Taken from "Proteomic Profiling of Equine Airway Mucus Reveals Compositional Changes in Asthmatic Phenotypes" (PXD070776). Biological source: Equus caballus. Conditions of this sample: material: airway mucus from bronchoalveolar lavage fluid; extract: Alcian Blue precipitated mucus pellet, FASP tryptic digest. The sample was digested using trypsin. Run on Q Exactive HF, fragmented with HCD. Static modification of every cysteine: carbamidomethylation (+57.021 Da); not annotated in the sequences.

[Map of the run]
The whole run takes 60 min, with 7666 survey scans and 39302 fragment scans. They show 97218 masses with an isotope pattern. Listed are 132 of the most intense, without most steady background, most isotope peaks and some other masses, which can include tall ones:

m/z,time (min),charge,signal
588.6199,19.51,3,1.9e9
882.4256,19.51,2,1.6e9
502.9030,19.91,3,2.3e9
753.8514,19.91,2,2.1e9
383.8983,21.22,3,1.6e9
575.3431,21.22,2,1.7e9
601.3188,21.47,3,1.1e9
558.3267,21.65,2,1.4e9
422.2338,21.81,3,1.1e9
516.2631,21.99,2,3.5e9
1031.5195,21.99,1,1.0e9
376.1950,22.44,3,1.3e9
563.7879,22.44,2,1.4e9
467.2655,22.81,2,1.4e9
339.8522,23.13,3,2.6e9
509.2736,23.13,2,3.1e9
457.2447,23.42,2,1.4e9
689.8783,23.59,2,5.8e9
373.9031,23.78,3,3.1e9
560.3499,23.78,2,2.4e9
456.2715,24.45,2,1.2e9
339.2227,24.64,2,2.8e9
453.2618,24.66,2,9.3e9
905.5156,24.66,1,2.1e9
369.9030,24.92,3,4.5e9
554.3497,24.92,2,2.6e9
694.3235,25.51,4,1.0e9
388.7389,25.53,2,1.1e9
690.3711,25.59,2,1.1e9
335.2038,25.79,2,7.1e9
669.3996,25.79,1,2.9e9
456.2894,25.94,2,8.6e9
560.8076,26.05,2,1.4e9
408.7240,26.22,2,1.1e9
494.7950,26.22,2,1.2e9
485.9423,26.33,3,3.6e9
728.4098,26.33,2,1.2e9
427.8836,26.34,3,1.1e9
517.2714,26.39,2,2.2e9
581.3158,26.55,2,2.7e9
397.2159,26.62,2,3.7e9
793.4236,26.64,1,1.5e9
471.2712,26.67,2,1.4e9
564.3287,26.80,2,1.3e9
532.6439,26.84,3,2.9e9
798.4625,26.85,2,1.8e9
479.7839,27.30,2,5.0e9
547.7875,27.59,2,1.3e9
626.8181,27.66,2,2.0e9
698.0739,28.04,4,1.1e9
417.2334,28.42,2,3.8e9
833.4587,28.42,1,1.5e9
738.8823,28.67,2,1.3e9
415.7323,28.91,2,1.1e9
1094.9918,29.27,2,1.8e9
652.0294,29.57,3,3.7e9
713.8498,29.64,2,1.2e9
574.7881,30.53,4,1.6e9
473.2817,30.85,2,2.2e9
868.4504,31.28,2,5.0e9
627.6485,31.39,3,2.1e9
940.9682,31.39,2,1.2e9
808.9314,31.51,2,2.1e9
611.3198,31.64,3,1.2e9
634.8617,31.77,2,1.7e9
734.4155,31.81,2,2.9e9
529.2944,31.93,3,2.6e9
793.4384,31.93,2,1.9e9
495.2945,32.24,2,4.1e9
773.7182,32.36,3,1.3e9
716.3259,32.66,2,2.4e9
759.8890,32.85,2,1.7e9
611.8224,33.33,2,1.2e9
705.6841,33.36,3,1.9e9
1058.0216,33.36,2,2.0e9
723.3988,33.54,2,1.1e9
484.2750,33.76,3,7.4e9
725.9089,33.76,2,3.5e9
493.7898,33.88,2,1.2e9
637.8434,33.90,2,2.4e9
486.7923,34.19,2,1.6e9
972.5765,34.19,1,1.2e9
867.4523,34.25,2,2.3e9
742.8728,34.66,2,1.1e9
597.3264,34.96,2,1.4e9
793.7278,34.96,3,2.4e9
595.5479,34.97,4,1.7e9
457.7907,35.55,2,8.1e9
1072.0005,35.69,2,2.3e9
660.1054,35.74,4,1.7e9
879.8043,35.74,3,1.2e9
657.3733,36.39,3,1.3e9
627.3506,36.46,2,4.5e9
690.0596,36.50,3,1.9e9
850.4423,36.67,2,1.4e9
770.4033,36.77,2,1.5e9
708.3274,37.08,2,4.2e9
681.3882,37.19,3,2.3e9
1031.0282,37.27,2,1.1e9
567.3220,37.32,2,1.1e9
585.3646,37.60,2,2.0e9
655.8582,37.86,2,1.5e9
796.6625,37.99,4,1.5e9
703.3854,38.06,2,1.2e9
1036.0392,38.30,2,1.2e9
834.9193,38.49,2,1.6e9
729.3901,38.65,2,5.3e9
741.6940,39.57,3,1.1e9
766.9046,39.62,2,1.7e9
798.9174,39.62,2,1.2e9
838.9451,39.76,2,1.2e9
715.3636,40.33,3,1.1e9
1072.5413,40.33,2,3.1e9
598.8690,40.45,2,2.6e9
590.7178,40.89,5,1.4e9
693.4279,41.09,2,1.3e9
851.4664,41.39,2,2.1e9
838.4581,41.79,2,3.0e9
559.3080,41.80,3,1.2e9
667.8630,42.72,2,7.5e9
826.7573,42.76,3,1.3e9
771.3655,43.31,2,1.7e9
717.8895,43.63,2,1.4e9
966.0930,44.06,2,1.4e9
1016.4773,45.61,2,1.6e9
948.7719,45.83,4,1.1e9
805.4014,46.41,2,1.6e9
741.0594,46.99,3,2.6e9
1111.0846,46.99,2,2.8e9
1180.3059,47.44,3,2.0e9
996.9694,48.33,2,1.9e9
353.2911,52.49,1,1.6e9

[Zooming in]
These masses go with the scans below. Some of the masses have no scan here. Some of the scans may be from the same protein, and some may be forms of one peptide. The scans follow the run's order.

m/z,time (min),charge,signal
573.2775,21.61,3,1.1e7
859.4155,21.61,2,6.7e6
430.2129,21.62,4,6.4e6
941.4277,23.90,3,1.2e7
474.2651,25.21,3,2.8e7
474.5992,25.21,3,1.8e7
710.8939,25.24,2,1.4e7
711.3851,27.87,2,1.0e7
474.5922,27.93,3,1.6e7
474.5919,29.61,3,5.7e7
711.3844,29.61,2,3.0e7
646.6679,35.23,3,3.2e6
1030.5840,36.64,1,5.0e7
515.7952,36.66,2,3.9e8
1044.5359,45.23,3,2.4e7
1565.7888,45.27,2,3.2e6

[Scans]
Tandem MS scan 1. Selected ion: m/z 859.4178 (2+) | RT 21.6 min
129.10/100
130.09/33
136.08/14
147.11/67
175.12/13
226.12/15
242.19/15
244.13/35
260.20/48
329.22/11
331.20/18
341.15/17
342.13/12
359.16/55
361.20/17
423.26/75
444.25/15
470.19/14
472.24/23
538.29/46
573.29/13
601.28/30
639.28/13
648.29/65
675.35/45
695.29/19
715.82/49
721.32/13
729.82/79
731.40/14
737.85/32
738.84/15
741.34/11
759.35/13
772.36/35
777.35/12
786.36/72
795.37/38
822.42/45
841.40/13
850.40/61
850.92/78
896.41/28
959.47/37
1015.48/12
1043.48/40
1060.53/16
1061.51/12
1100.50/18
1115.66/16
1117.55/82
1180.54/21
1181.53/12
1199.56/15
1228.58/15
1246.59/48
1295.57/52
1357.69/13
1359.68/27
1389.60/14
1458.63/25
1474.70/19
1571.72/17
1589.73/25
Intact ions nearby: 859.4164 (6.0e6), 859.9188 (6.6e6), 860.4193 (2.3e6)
Best match: KDDLEGTHFHDYLK
Posterior probability: 99%
From: AIG1-type G domain-containing protein (F7BTI3)
Annotation:
y1-H2O 129.10
y1-NH3 130.09
Y immonium 136.08
y1 147.11
b2-H2O 226.12
y2-H2O 242.19
b2 244.13
y2 260.20
b3-H2O 341.15
b3-NH3 342.13
b3 359.16
y3 423.26
a4 444.25
b4 472.24
y4 538.29
a5 573.29
b5 601.28
b11-H2O²⁺ 639.28
b11²⁺ 648.29
y5 675.35
b12²⁺ 729.82
y12²⁺ 737.85
b7-H2O 741.34
b7 759.35
b13-H2O²⁺ 777.35
b13²⁺ 786.36
y13²⁺ 795.37
y6 822.42
parent-H2O²⁺ 850.40
b8 896.41
y7 959.47
a9 1015.48
b9 1043.48
y8 1060.53
y9 1117.55
b10 1180.54
y10-H2O 1228.58
y10 1246.59
b11 1295.57
y11 1359.68
b12 1458.63
y12 1474.70
b13 1571.72
y13 1589.73

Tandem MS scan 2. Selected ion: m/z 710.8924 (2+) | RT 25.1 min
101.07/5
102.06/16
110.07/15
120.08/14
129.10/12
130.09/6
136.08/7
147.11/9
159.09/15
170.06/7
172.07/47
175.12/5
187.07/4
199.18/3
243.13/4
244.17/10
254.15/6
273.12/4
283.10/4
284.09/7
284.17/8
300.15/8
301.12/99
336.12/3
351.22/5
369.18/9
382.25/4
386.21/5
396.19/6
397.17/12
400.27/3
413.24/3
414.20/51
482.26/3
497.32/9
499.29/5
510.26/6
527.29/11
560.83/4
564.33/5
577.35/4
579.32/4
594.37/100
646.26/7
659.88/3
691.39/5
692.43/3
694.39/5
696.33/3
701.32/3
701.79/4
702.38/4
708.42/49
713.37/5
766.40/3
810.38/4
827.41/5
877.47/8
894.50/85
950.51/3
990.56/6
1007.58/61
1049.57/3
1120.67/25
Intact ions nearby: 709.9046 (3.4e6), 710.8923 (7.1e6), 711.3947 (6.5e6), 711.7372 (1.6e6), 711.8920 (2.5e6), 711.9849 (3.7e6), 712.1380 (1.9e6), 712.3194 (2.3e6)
Best match: NGEIIWNPPRPK
Posterior probability: 99%
From: Calcium-activated chloride channel regulator 1 (CLCA1, Q2TU62)
Annotation:
E immonium 102.06
y1-H2O 129.10
y1-NH3 130.09
y1 147.11
W immonium 159.09
b2 172.07
internal GE 187.07
internal EI 243.13
y2 244.17
a3 273.12
b3-H2O 283.10
b3-NH3 284.09
internal GEI 300.15
b3 301.12
internal PPR 351.22
a4 386.21
b4-H2O 396.19
b4-NH3 397.17
y3 400.27
internal GEII 413.24
b4 414.20
y4 497.32
a5 499.29
b5-NH3 510.26
b5 527.29
y9²⁺ 560.83
y5-NH3 577.35
y5 594.37
y6-NH3 691.39
b6-NH3 696.33
parent-NH3²⁺ 702.38
y6 708.42
b6 713.37
b7-NH3 810.38
b7 827.41
y7-NH3 877.47
y7 894.50
y8-NH3 990.56
y8 1007.58
y9 1120.67

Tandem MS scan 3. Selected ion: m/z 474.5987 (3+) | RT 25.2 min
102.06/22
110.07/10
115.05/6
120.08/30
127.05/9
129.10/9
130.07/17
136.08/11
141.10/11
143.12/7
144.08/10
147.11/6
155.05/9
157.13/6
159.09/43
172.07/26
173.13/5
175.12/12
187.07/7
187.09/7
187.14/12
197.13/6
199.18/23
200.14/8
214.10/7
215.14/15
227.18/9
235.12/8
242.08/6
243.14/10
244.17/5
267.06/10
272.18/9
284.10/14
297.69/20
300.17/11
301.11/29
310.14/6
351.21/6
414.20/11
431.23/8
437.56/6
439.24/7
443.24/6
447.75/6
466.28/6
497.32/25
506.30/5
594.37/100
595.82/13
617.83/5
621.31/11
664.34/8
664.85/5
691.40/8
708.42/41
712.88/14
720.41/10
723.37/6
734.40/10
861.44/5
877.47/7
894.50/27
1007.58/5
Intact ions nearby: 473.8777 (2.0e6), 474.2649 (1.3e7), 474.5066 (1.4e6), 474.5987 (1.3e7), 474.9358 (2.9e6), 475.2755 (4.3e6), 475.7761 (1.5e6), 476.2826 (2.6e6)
Best match: NGEIIWNPPRPK isolated at M+1
Posterior probability: 99%
From: Calcium-activated chloride channel regulator 1 (CLCA1, Q2TU62)
Annotation:
E immonium 102.06
y1-H2O 129.10
a2 144.08
y1 147.11
b2-NH3 155.05
W immonium 159.09
b2 172.07
internal GE 187.07
internal II-CO 199.18
internal EI-CO 215.14
internal II 227.18
internal EI 243.14
y2 244.17
y5²⁺ 297.69
b3 301.11
internal PPR 351.21
b4 414.20
y7-NH3²⁺ 439.24
y7²⁺ 447.75
y4 497.32
y5 594.37
y6-NH3 691.40
y6 708.42
y7-NH3 877.47
y7 894.50
y8 1007.58

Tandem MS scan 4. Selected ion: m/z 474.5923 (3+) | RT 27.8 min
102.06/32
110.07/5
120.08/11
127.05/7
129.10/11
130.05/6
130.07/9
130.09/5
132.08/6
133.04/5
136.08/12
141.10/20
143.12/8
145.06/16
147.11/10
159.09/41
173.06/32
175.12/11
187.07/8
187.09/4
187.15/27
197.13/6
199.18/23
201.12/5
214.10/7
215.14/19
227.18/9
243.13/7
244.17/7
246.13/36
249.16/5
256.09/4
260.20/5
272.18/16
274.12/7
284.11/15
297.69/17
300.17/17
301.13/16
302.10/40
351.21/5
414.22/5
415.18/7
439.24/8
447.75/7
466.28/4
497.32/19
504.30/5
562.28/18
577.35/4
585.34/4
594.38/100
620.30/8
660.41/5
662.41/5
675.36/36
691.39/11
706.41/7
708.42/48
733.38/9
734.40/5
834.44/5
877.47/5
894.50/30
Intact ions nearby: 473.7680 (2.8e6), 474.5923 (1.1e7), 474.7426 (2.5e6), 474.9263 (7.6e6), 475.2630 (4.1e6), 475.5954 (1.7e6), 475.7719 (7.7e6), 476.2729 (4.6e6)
Against scan 2, this peptide measures about 0.98 Da heavier. Recurring here: that scan's y1, y2, y4, y5, y6 and y7. Shifted by that mass: that scan's b2 to 173.06, b3 to 302.10, b4 to 415.18.
Best match: N(+0.98)GEIIWNPPRPK
Posterior probability: 98%
From: Calcium-activated chloride channel regulator 1 (CLCA1, Q2TU62)
Annotation:
E immonium 102.06
y1-H2O 129.10
y1-NH3 130.09
a2 145.06
y1 147.11
W immonium 159.09
b2 173.06
internal GE 187.07
internal II-CO 199.18
internal EI-CO 215.14
internal II 227.18
internal EI 243.13
y2 244.17
internal IW-CO 272.18
y5²⁺ 297.69
internal IW 300.17
internal WN 301.13
b3 302.10
internal PPR 351.21
internal IWN 414.22
b4 415.18
y7-NH3²⁺ 439.24
y7²⁺ 447.75
y4 497.32
y8²⁺ 504.30
y5-NH3 577.35
y5 594.38
y6-NH3 691.39
y6 708.42
y7-NH3 877.47
y7 894.50

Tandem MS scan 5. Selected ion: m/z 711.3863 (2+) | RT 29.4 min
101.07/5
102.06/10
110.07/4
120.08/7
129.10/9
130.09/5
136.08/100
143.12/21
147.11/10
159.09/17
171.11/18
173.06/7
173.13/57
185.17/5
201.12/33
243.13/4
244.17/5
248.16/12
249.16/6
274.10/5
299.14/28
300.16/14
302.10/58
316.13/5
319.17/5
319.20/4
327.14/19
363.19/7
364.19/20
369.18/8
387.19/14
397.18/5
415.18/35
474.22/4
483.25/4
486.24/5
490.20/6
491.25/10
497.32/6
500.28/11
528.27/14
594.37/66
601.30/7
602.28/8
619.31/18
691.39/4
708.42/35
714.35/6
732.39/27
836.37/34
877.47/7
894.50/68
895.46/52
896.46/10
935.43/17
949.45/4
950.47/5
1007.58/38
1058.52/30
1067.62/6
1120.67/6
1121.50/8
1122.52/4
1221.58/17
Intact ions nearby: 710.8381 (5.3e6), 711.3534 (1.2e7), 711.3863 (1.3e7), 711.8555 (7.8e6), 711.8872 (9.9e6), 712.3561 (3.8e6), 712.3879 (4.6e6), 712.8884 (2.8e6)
Same neutral mass as scan 4, in a different charge state, but 2 min later. The peaks in common include scan 4's b3, b4, y1, y2, y4, y5, y6 and y7.
Best match: N(+0.98)GEIIWNPPRPK
Posterior probability: 98%
From: Calcium-activated chloride channel regulator 1 (CLCA1, Q2TU62)
Annotation:
E immonium 102.06
y1-H2O 129.10
y1-NH3 130.09
y1 147.11
W immonium 159.09
b2 173.06
y2 244.17
a3 274.10
internal GEI 300.16
b3 302.10
a4 387.19
b4-H2O 397.18
b4 415.18
y4 497.32
a5 500.28
b5 528.27
y5 594.37
y6-NH3 691.39
y6 708.42
b6 714.35
y7-NH3 877.47
y7 894.50
y8 1007.58
y9 1120.67

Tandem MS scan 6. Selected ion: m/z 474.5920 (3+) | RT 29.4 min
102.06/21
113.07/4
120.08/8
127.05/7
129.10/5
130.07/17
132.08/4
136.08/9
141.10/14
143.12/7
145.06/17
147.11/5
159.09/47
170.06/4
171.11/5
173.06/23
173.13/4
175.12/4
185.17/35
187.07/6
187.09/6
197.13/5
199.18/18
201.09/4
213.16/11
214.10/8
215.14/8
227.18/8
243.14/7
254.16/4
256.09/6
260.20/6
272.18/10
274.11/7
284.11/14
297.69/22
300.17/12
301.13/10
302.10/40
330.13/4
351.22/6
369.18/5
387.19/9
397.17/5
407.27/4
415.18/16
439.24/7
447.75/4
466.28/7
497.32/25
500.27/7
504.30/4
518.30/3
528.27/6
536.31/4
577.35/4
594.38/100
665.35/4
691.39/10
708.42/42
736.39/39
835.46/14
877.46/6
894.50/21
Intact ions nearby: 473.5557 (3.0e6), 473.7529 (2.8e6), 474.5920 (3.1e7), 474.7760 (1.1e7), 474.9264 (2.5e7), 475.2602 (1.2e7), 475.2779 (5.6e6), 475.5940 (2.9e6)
Same precursor as scan 4, but 2 min later. The peaks in common include scan 4's y1, y4, y5, y5²⁺, y6, y7, y7²⁺ and y8²⁺.
Best match: N(+0.98)GEIIWNPPRPK
Posterior probability: 98%
From: Calcium-activated chloride channel regulator 1 (CLCA1, Q2TU62)
Annotation:
E immonium 102.06
y1-H2O 129.10
a2 145.06
y1 147.11
W immonium 159.09
b2 173.06
internal GE 187.07
internal II-CO 199.18
internal EI-CO 215.14
internal II 227.18
internal EI 243.14
internal PR 254.16
internal IW-CO 272.18
a3 274.11
y5²⁺ 297.69
internal IW 300.17
internal WN 301.13
b3 302.10
internal PPR 351.22
a4 387.19
b4-H2O 397.17
b4 415.18
y7-NH3²⁺ 439.24
y7²⁺ 447.75
y4 497.32
a5 500.27
y8²⁺ 504.30
b5 528.27
y5-NH3 577.35
y5 594.38
y6-NH3 691.39
y6 708.42
y7 894.50

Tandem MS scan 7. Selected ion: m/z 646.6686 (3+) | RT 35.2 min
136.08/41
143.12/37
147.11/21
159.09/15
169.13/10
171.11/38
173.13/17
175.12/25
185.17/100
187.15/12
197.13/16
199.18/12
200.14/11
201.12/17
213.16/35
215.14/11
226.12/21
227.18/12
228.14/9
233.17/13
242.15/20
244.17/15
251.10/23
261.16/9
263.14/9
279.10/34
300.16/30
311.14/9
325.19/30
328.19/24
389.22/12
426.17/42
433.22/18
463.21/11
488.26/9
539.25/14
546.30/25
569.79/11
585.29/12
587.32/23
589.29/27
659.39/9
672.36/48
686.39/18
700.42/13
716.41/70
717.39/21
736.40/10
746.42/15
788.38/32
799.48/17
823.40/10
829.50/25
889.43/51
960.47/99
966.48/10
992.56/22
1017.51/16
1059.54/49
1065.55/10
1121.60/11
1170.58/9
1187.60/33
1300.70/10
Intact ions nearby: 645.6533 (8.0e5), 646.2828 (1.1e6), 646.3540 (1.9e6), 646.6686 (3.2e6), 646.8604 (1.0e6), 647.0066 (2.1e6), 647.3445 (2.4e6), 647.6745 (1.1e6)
Best match: LVDYFLQVATAQGGHYR
Posterior probability: 99%
From: Alpha-mannosidase (MAN2B1, A0A3Q2L4I6)
Annotation:
Y immonium 136.08
y1 175.12
a2 185.17
b2 213.16
b3 328.19
internal FLQ 389.22
internal DYF 426.17
internal DYFL 539.25
y11-H2O²⁺ 585.29
y5 589.29
y7 788.38
y8 889.43
y9 960.47
y10 1059.54
y11 1187.60

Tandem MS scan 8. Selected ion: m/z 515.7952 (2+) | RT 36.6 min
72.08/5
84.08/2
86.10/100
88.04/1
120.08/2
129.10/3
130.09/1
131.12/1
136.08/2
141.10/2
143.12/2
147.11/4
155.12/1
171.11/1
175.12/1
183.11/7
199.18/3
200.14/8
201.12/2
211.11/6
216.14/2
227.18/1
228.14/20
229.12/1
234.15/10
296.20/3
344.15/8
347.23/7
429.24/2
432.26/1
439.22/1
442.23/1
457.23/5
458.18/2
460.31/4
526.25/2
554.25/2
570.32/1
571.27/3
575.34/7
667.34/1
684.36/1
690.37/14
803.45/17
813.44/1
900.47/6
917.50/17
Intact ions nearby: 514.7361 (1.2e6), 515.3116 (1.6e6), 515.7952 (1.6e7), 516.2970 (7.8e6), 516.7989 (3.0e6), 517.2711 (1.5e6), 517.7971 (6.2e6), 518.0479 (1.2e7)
Best match: INIDDLLSK
Posterior probability: 99%
From: Calcium-activated chloride channel regulator 1 (CLCA1, Q2TU62)
Annotation:
K-NH3 immonium 84.08
L/I immonium 86.10
D immonium 88.04
y1-H2O 129.10
y1-NH3 130.09
y1 147.11
internal LS-H2O 183.11
internal LL-CO 199.18
a2 200.14
internal LS 201.12
b2-NH3 211.11
y2-H2O 216.14
internal LL 227.18
b2 228.14
internal ID 229.12
y2 234.15
internal IDD 344.15
y3 347.23
internal DLLS 429.24
b4-NH3 439.22
internal IDDL 457.23
y4 460.31
b5-NH3 554.25
b5 571.27
y5 575.34
b6-NH3 667.34
b6 684.36
y6 690.37
y7 803.45
y8-NH3 900.47
y8 917.50

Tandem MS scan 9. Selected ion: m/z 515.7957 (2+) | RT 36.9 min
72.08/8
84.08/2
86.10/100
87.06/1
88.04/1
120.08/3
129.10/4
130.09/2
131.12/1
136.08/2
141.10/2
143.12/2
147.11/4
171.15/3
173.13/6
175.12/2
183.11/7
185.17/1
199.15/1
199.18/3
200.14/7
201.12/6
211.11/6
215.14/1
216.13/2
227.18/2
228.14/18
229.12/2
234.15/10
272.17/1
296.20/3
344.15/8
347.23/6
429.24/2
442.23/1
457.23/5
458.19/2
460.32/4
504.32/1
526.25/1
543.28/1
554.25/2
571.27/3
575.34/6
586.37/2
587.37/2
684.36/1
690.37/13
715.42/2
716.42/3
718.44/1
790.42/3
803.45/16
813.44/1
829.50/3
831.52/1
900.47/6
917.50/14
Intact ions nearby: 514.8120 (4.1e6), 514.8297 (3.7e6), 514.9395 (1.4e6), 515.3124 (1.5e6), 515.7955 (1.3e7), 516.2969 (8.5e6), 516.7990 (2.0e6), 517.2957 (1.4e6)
The same precursor as scan 8 and at about the same time. The peaks in common include that scan's y1, y2, y3, y4, y5, y6, y7 and y8.
Best match: INIDDLLSK
Posterior probability: 99%
From: Calcium-activated chloride channel regulator 1 (CLCA1, Q2TU62)
Annotation:
K-NH3 immonium 84.08
L/I immonium 86.10
N immonium 87.06
D immonium 88.04
y1-H2O 129.10
y1-NH3 130.09
y1 147.11
internal LS-CO 173.13
internal LS-H2O 183.11
internal LL-CO 199.18
a2 200.14
internal LS 201.12
b2-NH3 211.11
y2-H2O 216.13
internal LL 227.18
b2 228.14
y2 234.15
internal IDD 344.15
y3 347.23
internal DLLS 429.24
internal IDDL 457.23
y4 460.32
a5 543.28
b5-NH3 554.25
b5 571.27
y5 575.34
b6 684.36
y6 690.37
y7 803.45
y8-NH3 900.47
y8 917.50

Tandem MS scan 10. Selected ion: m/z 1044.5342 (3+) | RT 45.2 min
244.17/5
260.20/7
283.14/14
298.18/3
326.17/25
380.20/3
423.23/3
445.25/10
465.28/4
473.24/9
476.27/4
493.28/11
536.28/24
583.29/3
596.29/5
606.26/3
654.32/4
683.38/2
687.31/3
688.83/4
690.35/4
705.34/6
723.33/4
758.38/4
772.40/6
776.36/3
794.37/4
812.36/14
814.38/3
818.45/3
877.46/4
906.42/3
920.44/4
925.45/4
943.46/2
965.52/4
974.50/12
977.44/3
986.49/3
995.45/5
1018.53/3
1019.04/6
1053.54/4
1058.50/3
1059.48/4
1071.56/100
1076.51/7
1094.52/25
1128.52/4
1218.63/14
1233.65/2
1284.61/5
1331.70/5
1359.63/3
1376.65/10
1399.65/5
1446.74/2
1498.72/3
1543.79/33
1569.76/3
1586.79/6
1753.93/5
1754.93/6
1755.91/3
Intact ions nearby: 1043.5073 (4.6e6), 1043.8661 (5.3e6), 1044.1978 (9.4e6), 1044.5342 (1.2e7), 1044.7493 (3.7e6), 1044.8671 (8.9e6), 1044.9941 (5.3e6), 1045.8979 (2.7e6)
Best match: TSSGGSFVASNVPNAPIPDLFPPCQITDLK isolated at M+2
Posterior probability: 90%
From: Calcium-activated chloride channel regulator 1 (CLCA1, Q2TU62)
Annotation:
y2 260.20
internal PNA 283.14
internal IPD 326.17
internal PNAP 380.20
internal PIPD 423.23
internal PDLF 473.24
y4 476.27
internal PNAPI 493.28
y9²⁺ 536.28
internal PPCQI 596.29
b7-H2O 606.26
internal PIPDLF 683.38
b8 723.33
y13²⁺ 772.40
b9-H2O 776.36
b9 794.37
y7 877.46
y8 974.50
b11-H2O 977.44
b11 995.45
y18²⁺ 1018.53
y18²⁺ isotope 1019.04
y9-H2O 1053.54
y9 1071.56
b12-H2O 1076.51
b12 1094.52
y10 1218.63
y11 1331.70
b15-NH3 1359.63
b15 1376.65
y12 1446.74
y13 1543.79
b17-NH3 1569.76
b17 1586.79
y15 1753.93
y15 isotope 1754.93

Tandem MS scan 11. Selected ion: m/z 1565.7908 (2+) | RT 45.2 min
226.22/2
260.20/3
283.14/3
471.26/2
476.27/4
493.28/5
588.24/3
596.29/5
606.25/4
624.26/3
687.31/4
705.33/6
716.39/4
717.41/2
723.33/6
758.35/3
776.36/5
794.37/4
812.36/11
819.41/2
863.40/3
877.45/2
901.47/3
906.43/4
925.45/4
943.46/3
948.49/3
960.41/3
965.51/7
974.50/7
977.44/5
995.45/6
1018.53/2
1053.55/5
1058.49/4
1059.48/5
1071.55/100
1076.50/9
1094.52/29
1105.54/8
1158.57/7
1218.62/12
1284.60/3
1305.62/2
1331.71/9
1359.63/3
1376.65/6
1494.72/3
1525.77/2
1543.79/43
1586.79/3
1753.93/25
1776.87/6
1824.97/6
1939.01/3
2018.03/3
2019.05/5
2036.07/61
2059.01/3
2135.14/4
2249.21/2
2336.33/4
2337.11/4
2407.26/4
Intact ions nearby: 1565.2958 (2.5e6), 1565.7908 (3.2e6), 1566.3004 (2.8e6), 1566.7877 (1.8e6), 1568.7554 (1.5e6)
Best match: TSSGGSFVASNVPNAPIPDLFPPCQITDLK isolated at M+1
Posterior probability: 99%
From: Calcium-activated chloride channel regulator 1 (CLCA1, Q2TU62)
Annotation:
y2 260.20
internal PNA 283.14
y4 476.27
internal PNAPI 493.28
internal PPCQI 596.29
b7-H2O 606.25
b7 624.26
b8-H2O 705.33
y6 717.41
b8 723.33
b9-H2O 776.36
b9 794.37
b10-H2O 863.40
y7 877.45
y8 974.50
b11-H2O 977.44
b11 995.45
y18²⁺ 1018.53
y9-H2O 1053.55
y9 1071.55
b12-H2O 1076.50
b12 1094.52
y10 1218.62
b14 1305.62
y11 1331.71
b15-NH3 1359.63
b15 1376.65
y13-H2O 1525.77
y13 1543.79
b17 1586.79
y15 1753.93
y16 1824.97
y17 1939.01
y18-H2O 2018.03
y18-NH3 2019.05
y18 2036.07
b21 2059.01
y19 2135.14
y20 2249.21
y22 2407.26

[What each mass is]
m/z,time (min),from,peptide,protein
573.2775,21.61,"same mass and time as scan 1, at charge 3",KDDLEGTHFHDYLK,AIG1-type G domain-containing protein (F7BTI3)
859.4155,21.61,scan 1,KDDLEGTHFHDYLK,AIG1-type G domain-containing protein (F7BTI3)
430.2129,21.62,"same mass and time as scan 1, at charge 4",KDDLEGTHFHDYLK,AIG1-type G domain-containing protein (F7BTI3)
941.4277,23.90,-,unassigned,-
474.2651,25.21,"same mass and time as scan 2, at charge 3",NGEIIWNPPRPK,CLCA1
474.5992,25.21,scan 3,NGEIIWNPPRPK isolated at M+1,CLCA1
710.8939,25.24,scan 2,NGEIIWNPPRPK,CLCA1
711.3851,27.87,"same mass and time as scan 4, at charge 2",N(+0.98)GEIIWNPPRPK,CLCA1
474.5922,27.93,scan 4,N(+0.98)GEIIWNPPRPK,CLCA1
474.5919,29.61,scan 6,N(+0.98)GEIIWNPPRPK,CLCA1
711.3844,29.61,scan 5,N(+0.98)GEIIWNPPRPK,CLCA1
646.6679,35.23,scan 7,LVDYFLQVATAQGGHYR,MAN2B1
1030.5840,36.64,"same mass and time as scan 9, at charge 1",INIDDLLSK,CLCA1
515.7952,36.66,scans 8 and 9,INIDDLLSK,CLCA1
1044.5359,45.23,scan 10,TSSGGSFVASNVPNAPIPDLFPPCQITDLK isolated at M+2,CLCA1
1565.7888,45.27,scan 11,TSSGGSFVASNVPNAPIPDLFPPCQITDLK isolated at M+1,CLCA1

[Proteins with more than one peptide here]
- Scans 2, 3, 4, 5, 6, 8, 9, 10 and 11: 3 peptides of Calcium-activated chloride channel regulator 1 (CLCA1, Q2TU62). These scans cover residues 704-724 and 731-760 of its 913 residues.